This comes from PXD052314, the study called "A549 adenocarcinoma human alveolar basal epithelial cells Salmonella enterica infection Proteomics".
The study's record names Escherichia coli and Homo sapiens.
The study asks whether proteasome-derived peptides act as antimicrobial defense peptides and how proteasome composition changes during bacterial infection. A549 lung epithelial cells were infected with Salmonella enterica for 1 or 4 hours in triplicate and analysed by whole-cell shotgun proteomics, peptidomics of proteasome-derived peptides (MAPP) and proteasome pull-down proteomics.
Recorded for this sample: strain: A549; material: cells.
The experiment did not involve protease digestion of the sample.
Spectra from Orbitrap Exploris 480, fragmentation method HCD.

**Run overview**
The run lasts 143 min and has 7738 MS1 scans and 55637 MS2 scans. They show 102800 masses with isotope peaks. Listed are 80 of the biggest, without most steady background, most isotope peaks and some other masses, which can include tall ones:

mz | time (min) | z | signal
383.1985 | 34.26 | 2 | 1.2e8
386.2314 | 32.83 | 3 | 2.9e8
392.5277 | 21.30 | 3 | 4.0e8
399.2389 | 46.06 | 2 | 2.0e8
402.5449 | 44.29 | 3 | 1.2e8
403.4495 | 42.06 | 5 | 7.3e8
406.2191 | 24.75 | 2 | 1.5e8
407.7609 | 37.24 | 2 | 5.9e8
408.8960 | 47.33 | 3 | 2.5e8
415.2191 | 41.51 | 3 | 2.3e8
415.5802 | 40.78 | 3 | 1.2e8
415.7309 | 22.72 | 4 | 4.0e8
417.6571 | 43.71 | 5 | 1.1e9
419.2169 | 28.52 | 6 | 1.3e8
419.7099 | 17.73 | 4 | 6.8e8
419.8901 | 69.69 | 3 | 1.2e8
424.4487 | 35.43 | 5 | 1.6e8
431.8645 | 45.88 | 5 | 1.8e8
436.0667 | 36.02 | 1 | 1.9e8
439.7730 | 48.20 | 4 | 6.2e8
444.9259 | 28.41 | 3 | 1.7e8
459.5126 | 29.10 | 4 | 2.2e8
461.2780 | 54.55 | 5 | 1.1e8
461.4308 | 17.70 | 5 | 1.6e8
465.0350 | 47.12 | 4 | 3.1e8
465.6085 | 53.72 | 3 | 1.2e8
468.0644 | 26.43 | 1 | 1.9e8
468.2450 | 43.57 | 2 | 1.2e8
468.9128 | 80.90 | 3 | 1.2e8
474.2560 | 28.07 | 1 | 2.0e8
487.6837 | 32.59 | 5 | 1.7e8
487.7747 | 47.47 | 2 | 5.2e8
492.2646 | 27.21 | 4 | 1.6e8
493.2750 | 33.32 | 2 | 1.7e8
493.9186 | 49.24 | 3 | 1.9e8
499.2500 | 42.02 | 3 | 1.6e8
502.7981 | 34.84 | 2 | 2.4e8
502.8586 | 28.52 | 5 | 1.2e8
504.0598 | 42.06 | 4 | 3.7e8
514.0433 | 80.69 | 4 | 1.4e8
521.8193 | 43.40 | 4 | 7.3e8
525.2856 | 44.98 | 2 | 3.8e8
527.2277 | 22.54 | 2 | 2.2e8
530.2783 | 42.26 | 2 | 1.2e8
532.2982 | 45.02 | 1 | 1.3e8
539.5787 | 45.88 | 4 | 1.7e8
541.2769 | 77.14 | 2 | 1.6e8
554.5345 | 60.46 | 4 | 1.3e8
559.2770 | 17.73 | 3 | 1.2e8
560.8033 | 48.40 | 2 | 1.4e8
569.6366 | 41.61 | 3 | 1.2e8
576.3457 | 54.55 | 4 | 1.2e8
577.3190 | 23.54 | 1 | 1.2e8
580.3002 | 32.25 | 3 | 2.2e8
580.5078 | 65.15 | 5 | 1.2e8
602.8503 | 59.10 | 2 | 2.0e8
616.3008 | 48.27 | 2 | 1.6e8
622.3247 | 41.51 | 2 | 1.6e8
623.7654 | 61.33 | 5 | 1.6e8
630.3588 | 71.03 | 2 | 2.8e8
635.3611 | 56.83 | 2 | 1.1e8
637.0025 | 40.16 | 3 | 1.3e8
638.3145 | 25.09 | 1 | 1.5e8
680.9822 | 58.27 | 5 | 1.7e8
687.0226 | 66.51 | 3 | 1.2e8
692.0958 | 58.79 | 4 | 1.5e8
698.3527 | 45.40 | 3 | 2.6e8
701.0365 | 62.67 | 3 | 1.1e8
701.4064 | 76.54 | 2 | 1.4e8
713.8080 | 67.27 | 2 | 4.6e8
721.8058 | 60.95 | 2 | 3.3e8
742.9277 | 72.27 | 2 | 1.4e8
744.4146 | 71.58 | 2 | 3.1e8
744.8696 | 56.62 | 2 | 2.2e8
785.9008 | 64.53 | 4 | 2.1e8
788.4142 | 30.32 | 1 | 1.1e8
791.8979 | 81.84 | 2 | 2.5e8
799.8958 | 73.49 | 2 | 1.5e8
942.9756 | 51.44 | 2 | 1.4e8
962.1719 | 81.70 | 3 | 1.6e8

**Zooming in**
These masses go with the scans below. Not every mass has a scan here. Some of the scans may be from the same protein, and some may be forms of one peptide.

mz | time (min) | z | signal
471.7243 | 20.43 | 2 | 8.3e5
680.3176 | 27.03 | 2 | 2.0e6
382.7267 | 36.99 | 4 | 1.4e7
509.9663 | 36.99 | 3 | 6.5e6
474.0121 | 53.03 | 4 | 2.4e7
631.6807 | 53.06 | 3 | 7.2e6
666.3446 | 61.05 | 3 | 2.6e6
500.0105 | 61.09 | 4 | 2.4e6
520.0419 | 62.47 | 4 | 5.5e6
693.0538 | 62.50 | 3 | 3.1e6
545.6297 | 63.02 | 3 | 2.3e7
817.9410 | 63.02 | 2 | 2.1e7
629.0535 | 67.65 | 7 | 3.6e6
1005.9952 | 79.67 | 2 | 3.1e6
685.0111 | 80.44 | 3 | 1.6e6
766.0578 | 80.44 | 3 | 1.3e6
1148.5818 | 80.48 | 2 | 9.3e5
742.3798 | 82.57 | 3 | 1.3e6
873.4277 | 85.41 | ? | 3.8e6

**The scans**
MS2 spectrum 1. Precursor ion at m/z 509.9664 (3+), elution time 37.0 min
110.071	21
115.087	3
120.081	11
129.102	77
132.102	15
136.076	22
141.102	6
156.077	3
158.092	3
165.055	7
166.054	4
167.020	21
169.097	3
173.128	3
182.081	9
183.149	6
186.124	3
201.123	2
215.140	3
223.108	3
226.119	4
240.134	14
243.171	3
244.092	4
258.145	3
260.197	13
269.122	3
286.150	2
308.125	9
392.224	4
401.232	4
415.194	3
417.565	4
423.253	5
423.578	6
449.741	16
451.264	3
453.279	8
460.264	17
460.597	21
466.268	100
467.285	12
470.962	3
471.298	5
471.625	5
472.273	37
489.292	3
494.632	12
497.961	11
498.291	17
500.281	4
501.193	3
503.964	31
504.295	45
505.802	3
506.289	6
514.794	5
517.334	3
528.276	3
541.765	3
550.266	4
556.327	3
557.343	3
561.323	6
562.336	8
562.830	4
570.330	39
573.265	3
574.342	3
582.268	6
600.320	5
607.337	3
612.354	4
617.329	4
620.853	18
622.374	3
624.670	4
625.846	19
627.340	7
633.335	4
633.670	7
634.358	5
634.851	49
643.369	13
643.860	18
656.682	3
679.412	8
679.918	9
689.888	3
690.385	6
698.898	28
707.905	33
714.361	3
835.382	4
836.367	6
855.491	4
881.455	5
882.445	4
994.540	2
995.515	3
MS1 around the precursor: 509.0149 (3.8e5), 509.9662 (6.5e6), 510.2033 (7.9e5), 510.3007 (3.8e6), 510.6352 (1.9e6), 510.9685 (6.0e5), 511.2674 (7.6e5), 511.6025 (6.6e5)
Assigned peaks:
  132.102 y1 +L
  260.197 y2 +K
  517.334 y4 +KE
  286.150 b2 +ER
  415.194 b3 +E
  528.276 b4 +I
  627.340 b5 +V
  392.224 b6++ +R
  449.741 b7++ +D
  570.330 b9++ +IK
  634.851 b10++ +E
  698.898 b11++ +K
  243.171 y2-NH3
  269.122 b2-NH3
  881.455 b7-NH3
  994.540 b8-NH3
  561.323 b9-H2O++
  625.846 b10-H2O++
  689.888 b11-H2O++
  690.385 b11-NH3++
  500.281 a4
  503.964 prec-H2O+++
  504.295 prec-NH3+++
Peptide candidates:
#1 EREIVRDIKEKL, probability 99%
From: Actin, cytoplasmic 1 (ACTB, P60709) (or a close relative)

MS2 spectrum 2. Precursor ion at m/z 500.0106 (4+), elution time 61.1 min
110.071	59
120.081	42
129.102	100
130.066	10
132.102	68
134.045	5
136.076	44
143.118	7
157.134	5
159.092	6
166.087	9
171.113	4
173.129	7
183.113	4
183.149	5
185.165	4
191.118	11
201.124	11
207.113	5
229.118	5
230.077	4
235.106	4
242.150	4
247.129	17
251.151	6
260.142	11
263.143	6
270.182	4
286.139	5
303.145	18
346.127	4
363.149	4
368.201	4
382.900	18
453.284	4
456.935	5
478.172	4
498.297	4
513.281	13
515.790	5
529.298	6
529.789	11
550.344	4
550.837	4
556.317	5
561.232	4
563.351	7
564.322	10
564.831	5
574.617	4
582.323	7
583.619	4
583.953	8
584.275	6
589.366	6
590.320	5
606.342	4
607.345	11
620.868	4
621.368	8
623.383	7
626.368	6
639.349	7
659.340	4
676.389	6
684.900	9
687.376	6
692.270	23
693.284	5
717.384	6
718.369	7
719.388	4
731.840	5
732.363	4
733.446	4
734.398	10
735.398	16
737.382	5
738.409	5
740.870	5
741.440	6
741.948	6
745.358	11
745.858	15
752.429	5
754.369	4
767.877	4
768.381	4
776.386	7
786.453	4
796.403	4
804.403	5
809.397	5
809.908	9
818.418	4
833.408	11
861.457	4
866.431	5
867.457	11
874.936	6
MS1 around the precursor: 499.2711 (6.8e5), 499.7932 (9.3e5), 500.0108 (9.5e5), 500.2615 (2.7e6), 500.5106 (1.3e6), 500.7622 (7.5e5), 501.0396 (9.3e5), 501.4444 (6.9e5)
Assigned peaks:
  132.102 y1 +L
  260.142 b2 +MK
  363.149 b3 +C
  478.172 b4 +D
  692.270 b6 +VD
  659.340 b11++
  740.870 b12++ +Y
  776.386 b13++ +A
  833.408 b14++ +N
  346.127 b3-NH3
  732.363 b12-NH3++
  767.877 b13-NH3++
  874.936 b15-H2O++
  136.076 Imm-Y
  768.381 b13-NH3++ iso1
Peptide candidates:
#1 MKCDVDIRKDLYANTVL, probability 99%
From: Actin, cytoplasmic 1 (ACTB, P60709) (or a close relative)

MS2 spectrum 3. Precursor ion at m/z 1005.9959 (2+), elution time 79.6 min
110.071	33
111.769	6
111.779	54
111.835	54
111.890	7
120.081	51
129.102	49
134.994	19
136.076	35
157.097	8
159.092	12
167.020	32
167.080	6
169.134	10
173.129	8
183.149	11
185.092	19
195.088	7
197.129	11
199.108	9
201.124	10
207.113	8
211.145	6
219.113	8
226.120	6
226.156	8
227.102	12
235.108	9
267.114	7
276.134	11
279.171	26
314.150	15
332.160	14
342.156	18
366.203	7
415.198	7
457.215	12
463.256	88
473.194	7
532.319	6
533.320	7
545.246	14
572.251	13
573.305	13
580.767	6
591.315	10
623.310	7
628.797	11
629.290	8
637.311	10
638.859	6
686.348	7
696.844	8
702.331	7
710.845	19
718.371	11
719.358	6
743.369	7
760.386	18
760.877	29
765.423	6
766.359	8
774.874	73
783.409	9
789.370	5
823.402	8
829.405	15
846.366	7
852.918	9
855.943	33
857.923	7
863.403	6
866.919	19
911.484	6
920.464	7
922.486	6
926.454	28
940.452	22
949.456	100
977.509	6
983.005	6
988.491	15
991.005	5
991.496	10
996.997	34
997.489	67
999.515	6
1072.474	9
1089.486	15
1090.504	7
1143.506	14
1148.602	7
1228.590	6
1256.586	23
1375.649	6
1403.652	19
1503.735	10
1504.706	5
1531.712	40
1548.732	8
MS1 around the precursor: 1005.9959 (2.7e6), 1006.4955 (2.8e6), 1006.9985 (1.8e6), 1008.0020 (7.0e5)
Assigned peaks:
  279.171 y2 +FL
  366.203 y3 +S
  463.256 y4 +P
  591.315 y5 +Q
  1148.602 y10
  855.943 y14++
  920.464 y15++ +E
  457.215 b4
  760.386 b6 +FR
  863.403 b7 +C
  1089.486 b9 +PE
  545.246 b9++
  580.767 b10++ +A
  637.311 b11++ +L
  710.845 b12++ +F
  1548.732 b13 +Q
  774.874 b13++
  823.402 b14++ +P
  866.919 b15++ +S
  940.452 b16++ +F
  573.305 y5-H2O
  743.369 b6-NH3
  846.366 b7-NH3
  1072.474 b9-NH3
  1143.506 b10-NH3
  572.251 b10-NH3++
  1256.586 b11-NH3
  628.797 b11-NH3++
  1403.652 b12-NH3
  702.331 b12-NH3++
  1531.712 b13-NH3
  766.359 b13-NH3++
  996.997 prec-H2O++
  997.489 prec-NH3++
  157.097 internal-PS-CO
  167.080 internal-PS-H2O
  185.092 internal-PS
  199.108 internal-PE-CO
  207.113 internal-SF-CO
  226.120 internal-QP
  227.102 internal-PE
  235.108 internal-SF
  276.134 internal-FQ
  314.150 internal-PSF-H2O
  332.160 internal-PSF
  686.348 internal-PEALFQ
  120.081 Imm-F
Peptide candidates:
#1 GNERFRCPEALFQPSFL, probability 50%
#2 GNERFRCPEAIFQPSFL, probability 50%
The I/L forms fit the peaks equally well.
From: Actin, cytoplasmic 1 (ACTB, P60709) (or a close relative)

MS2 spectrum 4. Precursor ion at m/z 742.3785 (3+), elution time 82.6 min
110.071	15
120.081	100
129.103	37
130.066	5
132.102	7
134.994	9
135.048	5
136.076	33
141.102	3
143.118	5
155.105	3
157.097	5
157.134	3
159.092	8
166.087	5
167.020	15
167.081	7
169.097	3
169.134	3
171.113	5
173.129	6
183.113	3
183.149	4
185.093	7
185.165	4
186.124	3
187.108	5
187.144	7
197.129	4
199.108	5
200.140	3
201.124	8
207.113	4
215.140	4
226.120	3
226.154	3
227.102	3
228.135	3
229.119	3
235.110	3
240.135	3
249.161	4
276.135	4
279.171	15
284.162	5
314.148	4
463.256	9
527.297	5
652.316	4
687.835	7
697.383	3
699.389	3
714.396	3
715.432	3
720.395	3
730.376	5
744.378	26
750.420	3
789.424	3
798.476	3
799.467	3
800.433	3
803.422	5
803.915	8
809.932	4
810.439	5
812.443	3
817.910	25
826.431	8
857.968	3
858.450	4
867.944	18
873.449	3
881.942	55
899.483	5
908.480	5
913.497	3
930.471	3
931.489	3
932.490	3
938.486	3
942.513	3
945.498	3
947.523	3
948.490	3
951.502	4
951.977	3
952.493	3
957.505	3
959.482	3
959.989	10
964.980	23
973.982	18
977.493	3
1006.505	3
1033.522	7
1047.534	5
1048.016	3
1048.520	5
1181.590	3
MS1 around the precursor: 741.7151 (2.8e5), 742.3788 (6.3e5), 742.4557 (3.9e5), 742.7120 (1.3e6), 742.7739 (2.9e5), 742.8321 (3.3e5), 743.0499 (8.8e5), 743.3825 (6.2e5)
Assigned peaks:
  132.102 y1 +L
  279.171 y2 +F
  463.256 y4 +PS
  977.493 y16++
  215.140 b2 +TI
  652.316 b11++
  687.835 b12++ +A
  744.378 b13++ +L
  817.910 b14++ +F
  881.942 b15++ +Q
  930.471 b16++ +P
  973.982 b17++ +S
  197.129 b2-H2O
  964.980 b17-H2O++
  187.144 a2
  143.118 internal-IG-CO
  157.097 internal-PS-CO
  167.081 internal-PS-H2O
  171.113 internal-IG
  185.093 internal-PS
  199.108 internal-PE-CO
  207.113 internal-SF-CO
  226.120 internal-QP
  227.102 internal-PE
  235.110 internal-SF
  276.135 internal-FQ
  120.081 Imm-F
Peptide candidates:
#1 TIGNERFRCPEALFQPSFL, probability 50%
#2 TIGNERFRCPEAIFQPSFL, probability 50%
The I/L forms fit the peaks equally well.
From: Actin, cytoplasmic 1 (ACTB, P60709) (or a close relative)

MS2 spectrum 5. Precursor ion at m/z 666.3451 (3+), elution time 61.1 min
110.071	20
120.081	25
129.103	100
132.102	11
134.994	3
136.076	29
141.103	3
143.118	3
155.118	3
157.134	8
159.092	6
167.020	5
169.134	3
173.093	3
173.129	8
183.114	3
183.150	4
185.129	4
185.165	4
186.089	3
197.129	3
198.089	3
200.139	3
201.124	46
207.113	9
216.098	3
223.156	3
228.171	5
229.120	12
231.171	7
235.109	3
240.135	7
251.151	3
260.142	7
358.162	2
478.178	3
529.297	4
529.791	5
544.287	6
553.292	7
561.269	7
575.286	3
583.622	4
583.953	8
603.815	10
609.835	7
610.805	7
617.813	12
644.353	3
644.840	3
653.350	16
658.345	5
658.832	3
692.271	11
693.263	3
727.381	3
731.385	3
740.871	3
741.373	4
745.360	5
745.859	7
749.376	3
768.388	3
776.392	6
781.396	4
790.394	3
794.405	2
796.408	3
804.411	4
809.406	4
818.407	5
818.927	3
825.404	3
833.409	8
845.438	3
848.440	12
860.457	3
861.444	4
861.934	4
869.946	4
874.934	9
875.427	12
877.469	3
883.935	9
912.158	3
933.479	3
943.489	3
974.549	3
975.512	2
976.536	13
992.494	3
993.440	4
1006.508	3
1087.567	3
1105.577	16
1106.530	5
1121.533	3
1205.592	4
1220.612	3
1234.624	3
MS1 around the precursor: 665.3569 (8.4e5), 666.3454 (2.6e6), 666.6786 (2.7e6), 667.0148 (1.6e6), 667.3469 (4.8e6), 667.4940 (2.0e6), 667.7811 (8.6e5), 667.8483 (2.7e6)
The same neutral mass as scan 2, at another charge and at about the same time. Recurring here: scan 2's b2, b4, b6, b12++, b13++, b14++ and y1.
Assigned peaks:
  132.102 y1 +L
  231.171 y2 +V
  260.142 b2 +MK
  478.178 b4 +CD
  692.271 b6 +VD
  740.871 b12++
  776.392 b13++ +A
  833.409 b14++ +N
  883.935 b15++ +T
  933.479 b16++ +V
  860.457 y15-H2O++
  874.934 b15-H2O++
  875.427 b15-NH3++
  136.076 Imm-Y
  741.373 b12++ iso1
Peptide candidates:
#1 MKCDVDIRKDLYANTVL, probability 99%
From: Actin, cytoplasmic 1 (ACTB, P60709) (or a close relative)

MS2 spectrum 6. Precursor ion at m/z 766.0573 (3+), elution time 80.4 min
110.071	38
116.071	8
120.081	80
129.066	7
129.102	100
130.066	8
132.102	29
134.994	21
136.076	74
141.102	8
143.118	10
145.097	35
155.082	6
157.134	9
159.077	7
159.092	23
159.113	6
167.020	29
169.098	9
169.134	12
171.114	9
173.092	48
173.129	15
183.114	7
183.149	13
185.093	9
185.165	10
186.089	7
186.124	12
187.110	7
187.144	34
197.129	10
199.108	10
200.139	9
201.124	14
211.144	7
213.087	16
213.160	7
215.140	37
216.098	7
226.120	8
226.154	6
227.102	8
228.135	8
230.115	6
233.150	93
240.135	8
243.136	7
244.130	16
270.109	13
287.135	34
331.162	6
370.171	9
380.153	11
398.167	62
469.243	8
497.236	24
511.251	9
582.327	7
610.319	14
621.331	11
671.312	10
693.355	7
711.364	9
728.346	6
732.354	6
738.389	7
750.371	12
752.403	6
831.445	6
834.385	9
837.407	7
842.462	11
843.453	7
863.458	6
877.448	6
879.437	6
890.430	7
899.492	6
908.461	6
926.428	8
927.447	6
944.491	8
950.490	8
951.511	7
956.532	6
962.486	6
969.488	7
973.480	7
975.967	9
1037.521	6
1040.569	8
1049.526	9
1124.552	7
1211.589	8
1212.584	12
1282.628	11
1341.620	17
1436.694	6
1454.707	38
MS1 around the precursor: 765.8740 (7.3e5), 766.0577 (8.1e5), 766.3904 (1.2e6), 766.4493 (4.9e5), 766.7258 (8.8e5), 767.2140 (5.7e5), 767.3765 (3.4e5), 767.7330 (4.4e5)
Assigned peaks:
  132.102 y1 +I
  233.150 y2 +T
  842.462 y8
  173.092 b2 +TA
  244.130 b3 +A
  331.162 b4 +S
  834.385 b9
  962.486 b10 +K
  1049.526 b11 +S
  1212.584 b12 +Y
  1341.620 b13 +E
  671.312 b13++
  1454.707 b14 +L
  926.428 b18++
  975.967 b19++ +V
  215.140 y2-H2O
  155.082 b2-H2O
  226.120 b3-H2O
  1436.694 b14-H2O
  145.097 a2
  230.115 internal-AAS
  270.109 internal-PDG
  398.167 internal-PDGQ
  497.236 internal-PDGQV
  610.319 internal-PDGQVI
  136.076 Imm-Y
Peptide candidates:
#1 TAASSSSLEKSYELPDGQVITI, probability 99%
From: Actin, cytoplasmic 1 (ACTB, P60709) (or a close relative)

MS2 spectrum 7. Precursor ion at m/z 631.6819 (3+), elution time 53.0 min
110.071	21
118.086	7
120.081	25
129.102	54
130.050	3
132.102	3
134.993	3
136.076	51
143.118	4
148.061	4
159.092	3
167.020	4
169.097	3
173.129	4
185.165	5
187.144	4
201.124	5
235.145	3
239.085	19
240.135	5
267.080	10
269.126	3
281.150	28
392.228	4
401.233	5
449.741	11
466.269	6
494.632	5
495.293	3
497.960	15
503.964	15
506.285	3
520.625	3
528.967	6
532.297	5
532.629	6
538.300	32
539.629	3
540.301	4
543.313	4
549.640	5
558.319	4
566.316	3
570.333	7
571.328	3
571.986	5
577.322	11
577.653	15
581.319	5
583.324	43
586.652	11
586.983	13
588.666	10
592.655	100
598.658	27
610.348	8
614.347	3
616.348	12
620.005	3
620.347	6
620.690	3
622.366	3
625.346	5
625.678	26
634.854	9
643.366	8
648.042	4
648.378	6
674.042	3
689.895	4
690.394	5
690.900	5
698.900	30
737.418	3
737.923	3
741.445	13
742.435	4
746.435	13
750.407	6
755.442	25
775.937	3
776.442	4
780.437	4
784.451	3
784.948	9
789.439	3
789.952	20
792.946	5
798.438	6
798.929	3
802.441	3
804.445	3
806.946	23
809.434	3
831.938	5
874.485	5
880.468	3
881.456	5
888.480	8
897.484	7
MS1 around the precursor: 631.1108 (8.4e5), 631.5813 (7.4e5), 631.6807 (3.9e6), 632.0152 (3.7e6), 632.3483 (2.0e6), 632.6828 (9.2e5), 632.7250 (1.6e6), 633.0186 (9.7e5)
Against scan 1, this peptide measures about 365.15 Da heavier. Recurring here: that scan's b6++, b7++, b9++, b10++ and b11++.
Assigned peaks:
  118.086 y1 +V
  281.150 y2 +Y
  804.445 y13++
  588.666 y14+++ +R
  392.228 b6++
  449.741 b7++ +D
  506.285 b8++ +I
  570.333 b9++ +K
  634.854 b10++ +E
  698.900 b11++ +K
  755.442 b12++ +L
  806.946 b13++ +C
  888.480 b14++ +Y
  269.126 b2-NH3
  880.468 b7-H2O
  881.456 b7-NH3
  689.895 b11-H2O++
  690.394 b11-NH3++
  746.435 b12-H2O++
  798.438 b13-NH3++
  625.678 prec-H2O+++
  136.076 Imm-Y
  690.900 b11-NH3++ iso1
Peptide candidates:
#1 EREIVRDIKEKLCYV, probability 99%
From: Actin, cytoplasmic 1 (ACTB, P60709) (or a close relative)

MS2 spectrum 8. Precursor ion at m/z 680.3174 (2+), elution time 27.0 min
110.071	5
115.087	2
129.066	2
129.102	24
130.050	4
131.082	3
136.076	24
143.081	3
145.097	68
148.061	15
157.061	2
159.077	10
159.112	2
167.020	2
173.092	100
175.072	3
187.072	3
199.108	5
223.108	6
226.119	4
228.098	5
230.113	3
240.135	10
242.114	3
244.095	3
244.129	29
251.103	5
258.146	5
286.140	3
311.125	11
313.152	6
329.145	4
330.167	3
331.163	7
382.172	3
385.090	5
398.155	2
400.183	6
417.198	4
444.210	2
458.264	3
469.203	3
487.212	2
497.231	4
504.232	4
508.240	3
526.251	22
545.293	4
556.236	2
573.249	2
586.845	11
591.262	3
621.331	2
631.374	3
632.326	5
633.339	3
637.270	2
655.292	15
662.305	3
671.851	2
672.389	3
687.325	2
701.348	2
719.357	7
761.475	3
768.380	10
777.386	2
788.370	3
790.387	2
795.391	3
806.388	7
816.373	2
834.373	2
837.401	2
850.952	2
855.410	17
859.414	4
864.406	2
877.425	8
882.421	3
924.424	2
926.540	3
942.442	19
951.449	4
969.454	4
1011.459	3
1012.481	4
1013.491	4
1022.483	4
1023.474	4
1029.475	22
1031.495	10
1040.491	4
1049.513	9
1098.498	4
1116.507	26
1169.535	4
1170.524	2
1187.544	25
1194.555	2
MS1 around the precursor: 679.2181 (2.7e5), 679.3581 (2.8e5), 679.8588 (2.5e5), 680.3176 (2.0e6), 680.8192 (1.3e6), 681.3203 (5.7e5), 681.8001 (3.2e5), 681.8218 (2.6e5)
Against scan 6, this peptide measures about 936.53 Da lighter. The peaks in common include scan 6's b2, b3, b4 and b11.
Assigned peaks:
  148.061 y1 +E
  311.125 y2 +Y
  398.155 y3 +S
  526.251 y4 +K
  655.292 y5 +E
  768.380 y6 +L
  855.410 y7 +S
  942.442 y8 +S
  1029.475 y9 +S
  1116.507 y10 +S
  1187.544 y11 +A
  173.092 b2 +TA
  244.129 b3 +A
  331.163 b4 +S
  1049.513 b11
  130.050 y1-H2O
  508.240 y4-H2O
  837.401 y7-H2O
  924.424 y8-H2O
  1011.459 y9-H2O
  1098.498 y10-H2O
  1169.535 y11-H2O
  1170.524 y11-NH3
  226.119 b3-H2O
  313.152 b4-H2O
  400.183 b5-H2O
  487.212 b6-H2O
  687.325 b8-H2O
  816.373 b9-H2O
  1031.495 b11-H2O
  1194.555 b12-H2O
  145.097 a2
  115.087 internal-AA-CO
  131.082 internal-AS-CO
  143.081 internal-AA
  157.061 internal-SS-H2O
  159.077 internal-AS
  175.072 internal-SS
  223.108 internal-SY-CO
  230.113 internal-AAS
  240.135 internal-EK-H2O
  251.103 internal-SY
  258.146 internal-EK
  330.167 internal-SLE
  417.198 internal-SSLE
  458.264 internal-SLEK
  136.076 Imm-Y
Peptide candidates:
#1 TAASSSSLEKSYE, probability 99%
From: Actin, cytoplasmic 1 (ACTB, P60709) (or a close relative)

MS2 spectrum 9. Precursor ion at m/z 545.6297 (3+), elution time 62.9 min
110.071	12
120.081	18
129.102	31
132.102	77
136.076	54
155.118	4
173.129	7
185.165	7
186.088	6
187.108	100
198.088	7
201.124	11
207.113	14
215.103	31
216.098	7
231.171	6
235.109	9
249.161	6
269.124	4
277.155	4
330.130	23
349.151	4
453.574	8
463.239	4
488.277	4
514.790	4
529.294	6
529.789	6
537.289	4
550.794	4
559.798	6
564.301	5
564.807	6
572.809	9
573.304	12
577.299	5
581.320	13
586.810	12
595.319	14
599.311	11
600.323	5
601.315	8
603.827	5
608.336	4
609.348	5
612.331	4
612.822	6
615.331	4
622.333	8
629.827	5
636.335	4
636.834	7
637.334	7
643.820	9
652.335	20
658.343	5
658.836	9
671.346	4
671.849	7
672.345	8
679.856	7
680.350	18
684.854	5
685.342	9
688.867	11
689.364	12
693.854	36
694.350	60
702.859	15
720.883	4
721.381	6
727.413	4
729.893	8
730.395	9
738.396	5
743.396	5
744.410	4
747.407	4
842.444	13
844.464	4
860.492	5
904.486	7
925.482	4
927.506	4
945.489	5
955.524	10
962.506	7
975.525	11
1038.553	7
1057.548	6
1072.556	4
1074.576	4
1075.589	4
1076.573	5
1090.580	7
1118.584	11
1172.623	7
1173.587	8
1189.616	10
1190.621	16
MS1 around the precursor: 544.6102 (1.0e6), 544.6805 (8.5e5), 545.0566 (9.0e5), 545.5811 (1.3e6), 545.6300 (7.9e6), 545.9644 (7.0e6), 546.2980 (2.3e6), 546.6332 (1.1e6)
Compared with scan 2, the neutral mass is about 362.15 Da lighter. Recurring here: that scan's y1. Moved by the same mass, divided by the ion's charge: scan 2's b6 to 330.130 (b3 here), b12++ to 559.798 (b9++ here), b13++ to 595.319 (b10++ here), b14++ to 652.335 (b11++ here).
Assigned peaks:
  132.102 y1 +L
  231.171 y2 +V
  680.350 y6
  215.103 b2 +DV
  330.130 b3 +D
  599.311 b5 +IR
  727.413 b6 +K
  842.444 b7 +D
  955.524 b8 +L
  1118.584 b9 +Y
  559.798 b9++
  1189.616 b10 +A
  595.319 b10++
  652.335 b11++ +N
  702.859 b12++ +T
  550.794 b9-H2O++
  586.810 b10-NH3++
  643.820 b11-NH3++
  693.854 b12-H2O++
  694.350 b12-NH3++
  743.396 b13-H2O++
  187.108 a2
  173.129 internal-TV-CO
  186.088 internal-AN
  198.088 internal-NT-H2O
  201.124 internal-TV
  207.113 internal-YA-CO
  216.098 internal-NT
  235.109 internal-YA
  249.161 internal-LY-CO
  277.155 internal-LY
  349.151 internal-YAN
  136.076 Imm-Y
Peptide candidates:
#1 DVDIRKDLYANTVL, probability 99%
From: Actin, cytoplasmic 1 (ACTB, P60709) (or a close relative)

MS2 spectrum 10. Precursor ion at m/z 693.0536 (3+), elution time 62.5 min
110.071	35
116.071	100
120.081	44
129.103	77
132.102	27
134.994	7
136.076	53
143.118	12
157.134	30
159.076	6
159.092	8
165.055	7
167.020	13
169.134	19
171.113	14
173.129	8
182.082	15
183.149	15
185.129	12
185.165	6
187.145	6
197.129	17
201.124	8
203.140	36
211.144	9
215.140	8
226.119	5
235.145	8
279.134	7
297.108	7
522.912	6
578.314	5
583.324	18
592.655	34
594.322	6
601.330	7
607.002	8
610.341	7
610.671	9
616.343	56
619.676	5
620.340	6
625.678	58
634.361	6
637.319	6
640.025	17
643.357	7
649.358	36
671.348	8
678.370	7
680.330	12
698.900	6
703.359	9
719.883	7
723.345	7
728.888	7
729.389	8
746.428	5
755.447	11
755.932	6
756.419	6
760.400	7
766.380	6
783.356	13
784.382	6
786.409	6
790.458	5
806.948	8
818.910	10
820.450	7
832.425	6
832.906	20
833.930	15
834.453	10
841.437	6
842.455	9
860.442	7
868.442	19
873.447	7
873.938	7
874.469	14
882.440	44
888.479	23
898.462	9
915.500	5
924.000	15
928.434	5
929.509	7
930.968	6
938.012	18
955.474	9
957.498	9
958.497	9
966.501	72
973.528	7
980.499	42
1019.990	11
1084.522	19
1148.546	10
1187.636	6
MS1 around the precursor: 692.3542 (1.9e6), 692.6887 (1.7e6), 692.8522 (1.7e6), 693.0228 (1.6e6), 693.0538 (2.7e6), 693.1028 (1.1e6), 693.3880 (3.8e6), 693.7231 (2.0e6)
Compared with scan 7, this peptide measures about 184.12 Da heavier. Recurring here: that scan's b11++, b12++, b13++ and b14++.
Assigned peaks:
  132.102 y1 +L
  203.140 y2 +A
  698.900 b11++
  755.447 b12++ +L
  806.948 b13++ +C
  888.479 b14++ +Y
  938.012 b15++ +V
  973.528 b16++ +A
  185.129 y2-H2O
  929.509 b15-NH3++
  136.076 Imm-Y
Peptide candidates:
#1 EREIVRDIKEKLCYVAL, probability 90%
From: Actin, cytoplasmic 1 (ACTB, P60709) (or a close relative)

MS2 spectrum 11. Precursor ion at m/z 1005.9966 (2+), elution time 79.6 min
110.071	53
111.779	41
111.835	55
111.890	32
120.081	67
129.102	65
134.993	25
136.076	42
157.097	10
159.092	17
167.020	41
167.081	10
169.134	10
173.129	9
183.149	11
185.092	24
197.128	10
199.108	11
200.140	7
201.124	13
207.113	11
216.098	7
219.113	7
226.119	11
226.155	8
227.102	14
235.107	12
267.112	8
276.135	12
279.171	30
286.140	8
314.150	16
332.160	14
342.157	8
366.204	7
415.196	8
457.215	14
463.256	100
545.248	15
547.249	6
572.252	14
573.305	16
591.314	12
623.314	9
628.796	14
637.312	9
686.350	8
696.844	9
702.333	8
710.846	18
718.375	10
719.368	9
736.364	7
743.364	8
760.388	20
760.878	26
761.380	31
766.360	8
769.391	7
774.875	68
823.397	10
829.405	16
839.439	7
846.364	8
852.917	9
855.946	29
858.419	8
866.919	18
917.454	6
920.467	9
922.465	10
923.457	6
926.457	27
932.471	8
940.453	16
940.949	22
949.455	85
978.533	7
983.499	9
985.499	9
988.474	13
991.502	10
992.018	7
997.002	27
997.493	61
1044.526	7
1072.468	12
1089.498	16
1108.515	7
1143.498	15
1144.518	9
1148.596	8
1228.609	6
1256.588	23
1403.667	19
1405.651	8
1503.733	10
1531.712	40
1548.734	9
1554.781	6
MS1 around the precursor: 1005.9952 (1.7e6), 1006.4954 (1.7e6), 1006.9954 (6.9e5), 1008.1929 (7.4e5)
Assigned peaks:
  279.171 y2 +FL
  366.204 y3 +S
  463.256 y4 +P
  591.314 y5 +Q
  1148.596 y10
  1554.781 y13 +FRC
  855.946 y14++ +R
  920.467 y15++ +E
  457.215 b4
  760.388 b6 +FR
  1089.498 b9 +CPE
  545.248 b9++
  637.312 b11++ +AL
  710.846 b12++ +F
  1548.734 b13 +Q
  774.875 b13++
  823.397 b14++ +P
  866.919 b15++ +S
  940.453 b16++ +F
  573.305 y5-H2O
  769.391 y13-NH3++
  743.364 b6-NH3
  846.364 b7-NH3
  1072.468 b9-NH3
  1143.498 b10-NH3
  572.252 b10-NH3++
  1256.588 b11-NH3
  628.796 b11-NH3++
  1403.667 b12-NH3
  702.333 b12-NH3++
  1531.712 b13-NH3
  766.360 b13-NH3++
  997.002 prec-H2O++
  997.493 prec-NH3++
  157.097 internal-PS-CO
  167.081 internal-PS-H2O
  185.092 internal-PS
  199.108 internal-PE-CO
  207.113 internal-SF-CO
  226.119 internal-QP
  227.102 internal-PE
  235.107 internal-SF
  276.135 internal-FQ
  314.150 internal-PSF-H2O
  332.160 internal-PSF
  686.350 internal-PEALFQ
  120.081 Imm-F
  940.949 b16++ iso1
Peptide candidates:
#1 GNERFRCPEALFQPSFL, probability 50%
#2 GNERFRCPEAIFQPSFL, probability 50%
The I/L forms fit the peaks equally well.
From: Actin, cytoplasmic 1 (ACTB, P60709) (or a close relative)

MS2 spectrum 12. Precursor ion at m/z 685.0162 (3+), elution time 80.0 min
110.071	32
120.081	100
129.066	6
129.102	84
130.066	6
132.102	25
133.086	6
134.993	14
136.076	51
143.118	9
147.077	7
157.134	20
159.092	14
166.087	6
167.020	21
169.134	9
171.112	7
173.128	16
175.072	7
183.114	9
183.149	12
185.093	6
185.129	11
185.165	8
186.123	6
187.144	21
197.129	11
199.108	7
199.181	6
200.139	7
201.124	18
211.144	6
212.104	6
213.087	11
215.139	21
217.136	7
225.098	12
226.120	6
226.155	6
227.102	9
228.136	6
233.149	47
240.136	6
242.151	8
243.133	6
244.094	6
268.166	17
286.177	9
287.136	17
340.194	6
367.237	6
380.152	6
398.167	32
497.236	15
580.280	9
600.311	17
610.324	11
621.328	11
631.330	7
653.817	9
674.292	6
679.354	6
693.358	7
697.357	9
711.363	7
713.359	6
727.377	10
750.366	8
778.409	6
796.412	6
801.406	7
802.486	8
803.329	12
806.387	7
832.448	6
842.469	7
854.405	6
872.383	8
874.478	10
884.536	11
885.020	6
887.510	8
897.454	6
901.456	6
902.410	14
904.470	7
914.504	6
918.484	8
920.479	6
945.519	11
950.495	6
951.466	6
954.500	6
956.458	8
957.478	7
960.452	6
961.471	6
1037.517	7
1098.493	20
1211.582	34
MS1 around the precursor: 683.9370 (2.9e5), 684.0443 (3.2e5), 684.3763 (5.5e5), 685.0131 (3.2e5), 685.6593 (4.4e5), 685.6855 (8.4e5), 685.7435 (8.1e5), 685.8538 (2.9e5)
Compared with scan 6, this peptide measures about 243.12 Da lighter. Shared peaks include scan 6's y1, y2 and y8. Moved by the same mass, divided by the ion's charge: scan 6's b11 to 806.387 (b8 here), b13 to 1098.493 (b10 here), b14 to 1211.582 (b11 here), b19++ to 854.405 (b16++ here).
Assigned peaks:
  132.102 y1 +I
  233.149 y2 +T
  842.469 y8
  796.412 y14++
  175.072 b2 +SS
  806.387 b8
  1098.493 b10 +YE
  1211.582 b11 +L
  854.405 b16++
  961.471 b18++ +IT
  215.139 y2-H2O
  244.094 b3-H2O
  147.077 a2
  398.167 internal-PDGQ
  497.236 internal-PDGQV
  136.076 Imm-Y
Peptide candidates:
#1 SSSSLEKSYELPDGQVITI, probability 90%
From: Actin, cytoplasmic 1 (ACTB, P60709) (or a close relative)

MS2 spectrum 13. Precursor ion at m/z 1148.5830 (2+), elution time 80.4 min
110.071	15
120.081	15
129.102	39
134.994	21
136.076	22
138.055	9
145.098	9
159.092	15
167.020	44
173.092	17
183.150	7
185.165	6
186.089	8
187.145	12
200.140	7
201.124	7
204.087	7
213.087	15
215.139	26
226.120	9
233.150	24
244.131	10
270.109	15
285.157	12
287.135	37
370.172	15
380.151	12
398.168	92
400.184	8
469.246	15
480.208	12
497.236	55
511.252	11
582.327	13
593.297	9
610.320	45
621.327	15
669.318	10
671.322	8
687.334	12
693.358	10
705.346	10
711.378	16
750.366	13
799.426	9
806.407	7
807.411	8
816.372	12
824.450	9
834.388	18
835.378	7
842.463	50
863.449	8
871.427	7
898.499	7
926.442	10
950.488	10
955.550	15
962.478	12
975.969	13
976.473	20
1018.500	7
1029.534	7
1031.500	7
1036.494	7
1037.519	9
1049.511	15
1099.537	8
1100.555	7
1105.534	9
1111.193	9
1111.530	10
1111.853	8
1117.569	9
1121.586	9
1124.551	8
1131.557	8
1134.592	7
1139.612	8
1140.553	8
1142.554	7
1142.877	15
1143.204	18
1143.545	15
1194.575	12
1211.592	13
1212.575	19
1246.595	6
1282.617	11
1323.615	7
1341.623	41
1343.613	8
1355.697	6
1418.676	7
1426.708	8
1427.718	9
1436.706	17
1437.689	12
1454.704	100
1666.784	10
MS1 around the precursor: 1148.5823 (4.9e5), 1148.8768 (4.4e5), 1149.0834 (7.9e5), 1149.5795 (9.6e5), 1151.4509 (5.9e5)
Same neutral mass as scan 6, in a different charge state and at about the same time. Recurring here: scan 6's b12, b13, b13++, b14, b18++, b19++, y2 and y8.
Assigned peaks:
  233.150 y2 +TI
  842.463 y8
  955.550 y9 +L
  173.092 b2 +TA
  244.131 b3 +A
  705.346 b8
  834.388 b9 +E
  962.478 b10 +K
  1049.511 b11 +S
  1212.575 b12 +Y
  1341.623 b13 +E
  671.322 b13++
  1454.704 b14 +L
  1666.784 b16 +PD
  926.442 b18++ +GQ
  975.969 b19++ +V
  215.139 y2-H2O
  824.450 y8-H2O
  1018.500 y19-NH3++
  226.120 b3-H2O
  400.184 b5-H2O
  687.334 b8-H2O
  816.372 b9-H2O
  1031.500 b11-H2O
  1194.575 b12-H2O
  1323.615 b13-H2O
  1436.706 b14-H2O
  1437.689 b14-NH3
  145.098 a2
  1426.708 a14
  270.109 internal-PDG
  285.157 internal-GQV
  398.168 internal-PDGQ
  497.236 internal-PDGQV
  610.320 internal-PDGQVI
  136.076 Imm-Y
  976.473 b19++ iso1
  1427.718 a14 iso1
Peptide candidates:
#1 TAASSSSLEKSYELPDGQVITI, probability 99%
From: Actin, cytoplasmic 1 (ACTB, P60709) (or a close relative)

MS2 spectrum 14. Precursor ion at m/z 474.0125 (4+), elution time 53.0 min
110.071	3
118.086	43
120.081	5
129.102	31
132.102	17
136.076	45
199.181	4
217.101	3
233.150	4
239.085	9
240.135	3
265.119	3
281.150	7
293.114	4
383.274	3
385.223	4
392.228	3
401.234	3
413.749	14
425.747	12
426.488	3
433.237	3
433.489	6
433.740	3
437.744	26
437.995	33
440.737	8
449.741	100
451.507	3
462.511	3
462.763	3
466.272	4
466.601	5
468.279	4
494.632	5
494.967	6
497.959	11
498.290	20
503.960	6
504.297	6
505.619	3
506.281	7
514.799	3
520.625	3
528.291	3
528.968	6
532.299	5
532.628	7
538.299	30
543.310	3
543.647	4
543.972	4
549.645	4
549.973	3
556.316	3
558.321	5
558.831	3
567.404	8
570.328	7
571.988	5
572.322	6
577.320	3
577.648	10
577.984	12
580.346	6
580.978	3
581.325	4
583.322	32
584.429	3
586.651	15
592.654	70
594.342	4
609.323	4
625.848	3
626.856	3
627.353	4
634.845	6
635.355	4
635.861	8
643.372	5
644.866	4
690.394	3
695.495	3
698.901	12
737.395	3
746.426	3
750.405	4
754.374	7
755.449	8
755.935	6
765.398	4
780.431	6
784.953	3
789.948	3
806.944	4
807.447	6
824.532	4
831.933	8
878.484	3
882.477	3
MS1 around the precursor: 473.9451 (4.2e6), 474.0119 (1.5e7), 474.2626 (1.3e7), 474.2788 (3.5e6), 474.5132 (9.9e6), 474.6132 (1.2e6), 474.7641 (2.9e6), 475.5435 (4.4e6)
Same neutral mass as scan 7, at another charge and at about the same time. The peaks in common include scan 7's b8++, b9++, b10++, b11++, b12++, b13++, y1 and y2.
Assigned peaks:
  118.086 y1 +V
  281.150 y2 +Y
  754.374 y6
  882.477 y7 +K
  498.290 y8++ +I
  627.353 b5
  392.228 b6++ +R
  449.741 b7++ +D
  506.281 b8++ +I
  570.328 b9++ +K
  634.845 b10++ +E
  698.901 b11++ +K
  466.272 b11+++
  755.449 b12++ +L
  503.960 b12+++
  806.944 b13++ +C
  538.299 b13+++
  592.654 b14+++ +Y
  440.737 b7-H2O++
  625.848 b10-H2O++
  690.394 b11-NH3++
  746.426 b12-H2O++
  217.101 internal-LC
  136.076 Imm-Y
  504.297 b12+++ iso1
  807.447 b13++ iso1
Peptide candidates:
#1 EREIVRDIKEKLCYV, probability 99%
From: Actin, cytoplasmic 1 (ACTB, P60709) (or a close relative)

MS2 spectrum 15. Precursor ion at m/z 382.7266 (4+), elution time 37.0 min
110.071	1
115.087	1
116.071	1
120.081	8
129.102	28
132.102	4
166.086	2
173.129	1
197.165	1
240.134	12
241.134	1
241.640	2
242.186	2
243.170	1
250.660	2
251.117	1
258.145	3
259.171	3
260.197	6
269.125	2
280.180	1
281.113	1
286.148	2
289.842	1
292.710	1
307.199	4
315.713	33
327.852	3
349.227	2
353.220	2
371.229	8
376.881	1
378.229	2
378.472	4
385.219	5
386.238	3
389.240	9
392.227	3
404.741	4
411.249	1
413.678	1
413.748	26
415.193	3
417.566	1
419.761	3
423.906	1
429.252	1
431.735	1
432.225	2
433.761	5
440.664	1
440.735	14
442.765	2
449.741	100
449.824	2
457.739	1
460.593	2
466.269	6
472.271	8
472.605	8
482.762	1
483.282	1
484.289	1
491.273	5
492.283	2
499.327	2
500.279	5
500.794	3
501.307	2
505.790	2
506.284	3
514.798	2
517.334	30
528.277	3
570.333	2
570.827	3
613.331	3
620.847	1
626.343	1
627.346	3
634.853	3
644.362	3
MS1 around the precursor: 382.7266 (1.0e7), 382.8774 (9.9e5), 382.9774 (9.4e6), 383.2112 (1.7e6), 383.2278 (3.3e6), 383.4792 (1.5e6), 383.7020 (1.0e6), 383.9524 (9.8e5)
The same neutral mass as scan 1, in a different charge state and at about the same time. Recurring here: that scan's b5, b6++, b7++, b9++, b10++, y1, y2 and y4.
Assigned peaks:
  132.102 y1 +L
  260.197 y2 +K
  389.240 y3 +E
  517.334 y4 +K
  259.171 y4++
  315.713 y5++ +I
  286.148 b2 +ER
  415.193 b3 +E
  528.277 b4 +I
  627.346 b5 +V
  392.227 b6++ +R
  449.741 b7++ +D
  506.284 b8++ +I
  570.333 b9++ +K
  634.853 b10++ +E
  466.269 b11+++ +K
  242.186 y2-H2O
  243.170 y2-NH3
  371.229 y3-H2O
  499.327 y4-H2O
  250.660 y4-NH3++
  307.199 y5-NH3++
  442.765 y7-NH3++
  269.125 b2-NH3
  440.735 b7-H2O++
  626.343 b10-NH3++
  500.279 a4
  378.472 prec-NH3++++
  240.134 internal-KE-H2O
  258.145 internal-KE
  385.219 internal-RDI
  386.238 internal-KEK
  484.289 internal-IVRD
Peptide candidates:
#1 EREIVRDIKEKL, probability 99%
From: Actin, cytoplasmic 1 (ACTB, P60709) (or a close relative)

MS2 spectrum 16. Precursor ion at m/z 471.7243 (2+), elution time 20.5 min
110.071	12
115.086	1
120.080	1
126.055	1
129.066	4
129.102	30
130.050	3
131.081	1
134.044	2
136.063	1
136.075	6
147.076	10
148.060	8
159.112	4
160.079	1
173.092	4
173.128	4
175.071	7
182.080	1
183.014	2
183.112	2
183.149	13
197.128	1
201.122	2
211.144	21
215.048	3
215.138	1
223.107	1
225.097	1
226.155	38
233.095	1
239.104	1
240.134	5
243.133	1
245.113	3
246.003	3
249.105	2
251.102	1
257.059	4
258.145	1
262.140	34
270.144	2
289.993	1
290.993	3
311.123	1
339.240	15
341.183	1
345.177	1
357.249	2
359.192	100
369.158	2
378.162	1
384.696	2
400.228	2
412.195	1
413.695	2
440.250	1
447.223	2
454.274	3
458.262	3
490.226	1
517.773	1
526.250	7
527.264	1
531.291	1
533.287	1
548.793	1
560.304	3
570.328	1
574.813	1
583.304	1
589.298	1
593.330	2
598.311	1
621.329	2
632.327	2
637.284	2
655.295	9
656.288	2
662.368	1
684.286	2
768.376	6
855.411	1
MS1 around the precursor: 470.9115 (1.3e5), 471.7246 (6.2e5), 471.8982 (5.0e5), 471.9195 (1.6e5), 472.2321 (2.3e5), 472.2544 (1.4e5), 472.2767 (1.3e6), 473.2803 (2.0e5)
Compared with scan 8, the neutral mass is about 417.19 Da lighter. Shared peaks include that scan's y1, y2, y4, y5, y6 and y7. Shifted by that mass: that scan's b11 to 632.327 (b6 here).
Assigned peaks:
  148.060 y1 +E
  311.123 y2 +Y
  526.250 y4 +KS
  655.295 y5 +E
  768.376 y6 +L
  384.696 y6++
  855.411 y7 +S
  175.071 b2 +SS
  632.327 b6
  130.050 y1-H2O
  637.284 y5-H2O
  270.144 b3-H2O
  147.076 a2
  136.075 Imm-Y
Peptide candidates:
#1 SSLEKSYE, probability 90%
From: Actin, cytoplasmic 1 (ACTB, P60709) (or a close relative)

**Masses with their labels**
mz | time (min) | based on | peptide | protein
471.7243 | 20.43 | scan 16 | SSLEKSYE | ACTB (or a close relative)
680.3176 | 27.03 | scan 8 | TAASSSSLEKSYE | ACTB (or a close relative)
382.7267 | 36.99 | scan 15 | EREIVRDIKEKL | ACTB (or a close relative)
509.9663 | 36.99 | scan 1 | EREIVRDIKEKL | ACTB (or a close relative)
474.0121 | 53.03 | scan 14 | EREIVRDIKEKLCYV | ACTB (or a close relative)
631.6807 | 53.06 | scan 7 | EREIVRDIKEKLCYV | ACTB (or a close relative)
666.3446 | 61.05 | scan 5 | MKCDVDIRKDLYANTVL | ACTB (or a close relative)
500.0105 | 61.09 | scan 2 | MKCDVDIRKDLYANTVL | ACTB (or a close relative)
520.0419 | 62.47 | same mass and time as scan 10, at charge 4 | EREIVRDIKEKLCYVAL | ACTB (or a close relative)
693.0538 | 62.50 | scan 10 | EREIVRDIKEKLCYVAL | ACTB (or a close relative)
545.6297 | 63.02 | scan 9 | DVDIRKDLYANTVL | ACTB (or a close relative)
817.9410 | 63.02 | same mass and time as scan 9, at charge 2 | DVDIRKDLYANTVL | ACTB (or a close relative)
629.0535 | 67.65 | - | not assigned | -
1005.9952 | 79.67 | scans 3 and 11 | GNERFRCPEALFQPSFL (I or L uncertain) | ACTB (or a close relative)
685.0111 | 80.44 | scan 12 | SSSSLEKSYELPDGQVITI | ACTB (or a close relative)
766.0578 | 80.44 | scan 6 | TAASSSSLEKSYELPDGQVITI | ACTB (or a close relative)
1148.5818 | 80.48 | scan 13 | TAASSSSLEKSYELPDGQVITI | ACTB (or a close relative)
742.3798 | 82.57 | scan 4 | TIGNERFRCPEALFQPSFL (I or L uncertain) | ACTB (or a close relative)
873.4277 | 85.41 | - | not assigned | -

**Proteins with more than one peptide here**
- Scans 1, 2, 3, 4, 5, 6, 7, 8, 9, 10, 11, 12, 13, 14, 15 and 16: 11 peptides of Actin, cytoplasmic 1 (ACTB, P60709). These scans cover residues 205-221, 229-267 and 283-299 of its 375 residues. Each could also come from a close relative.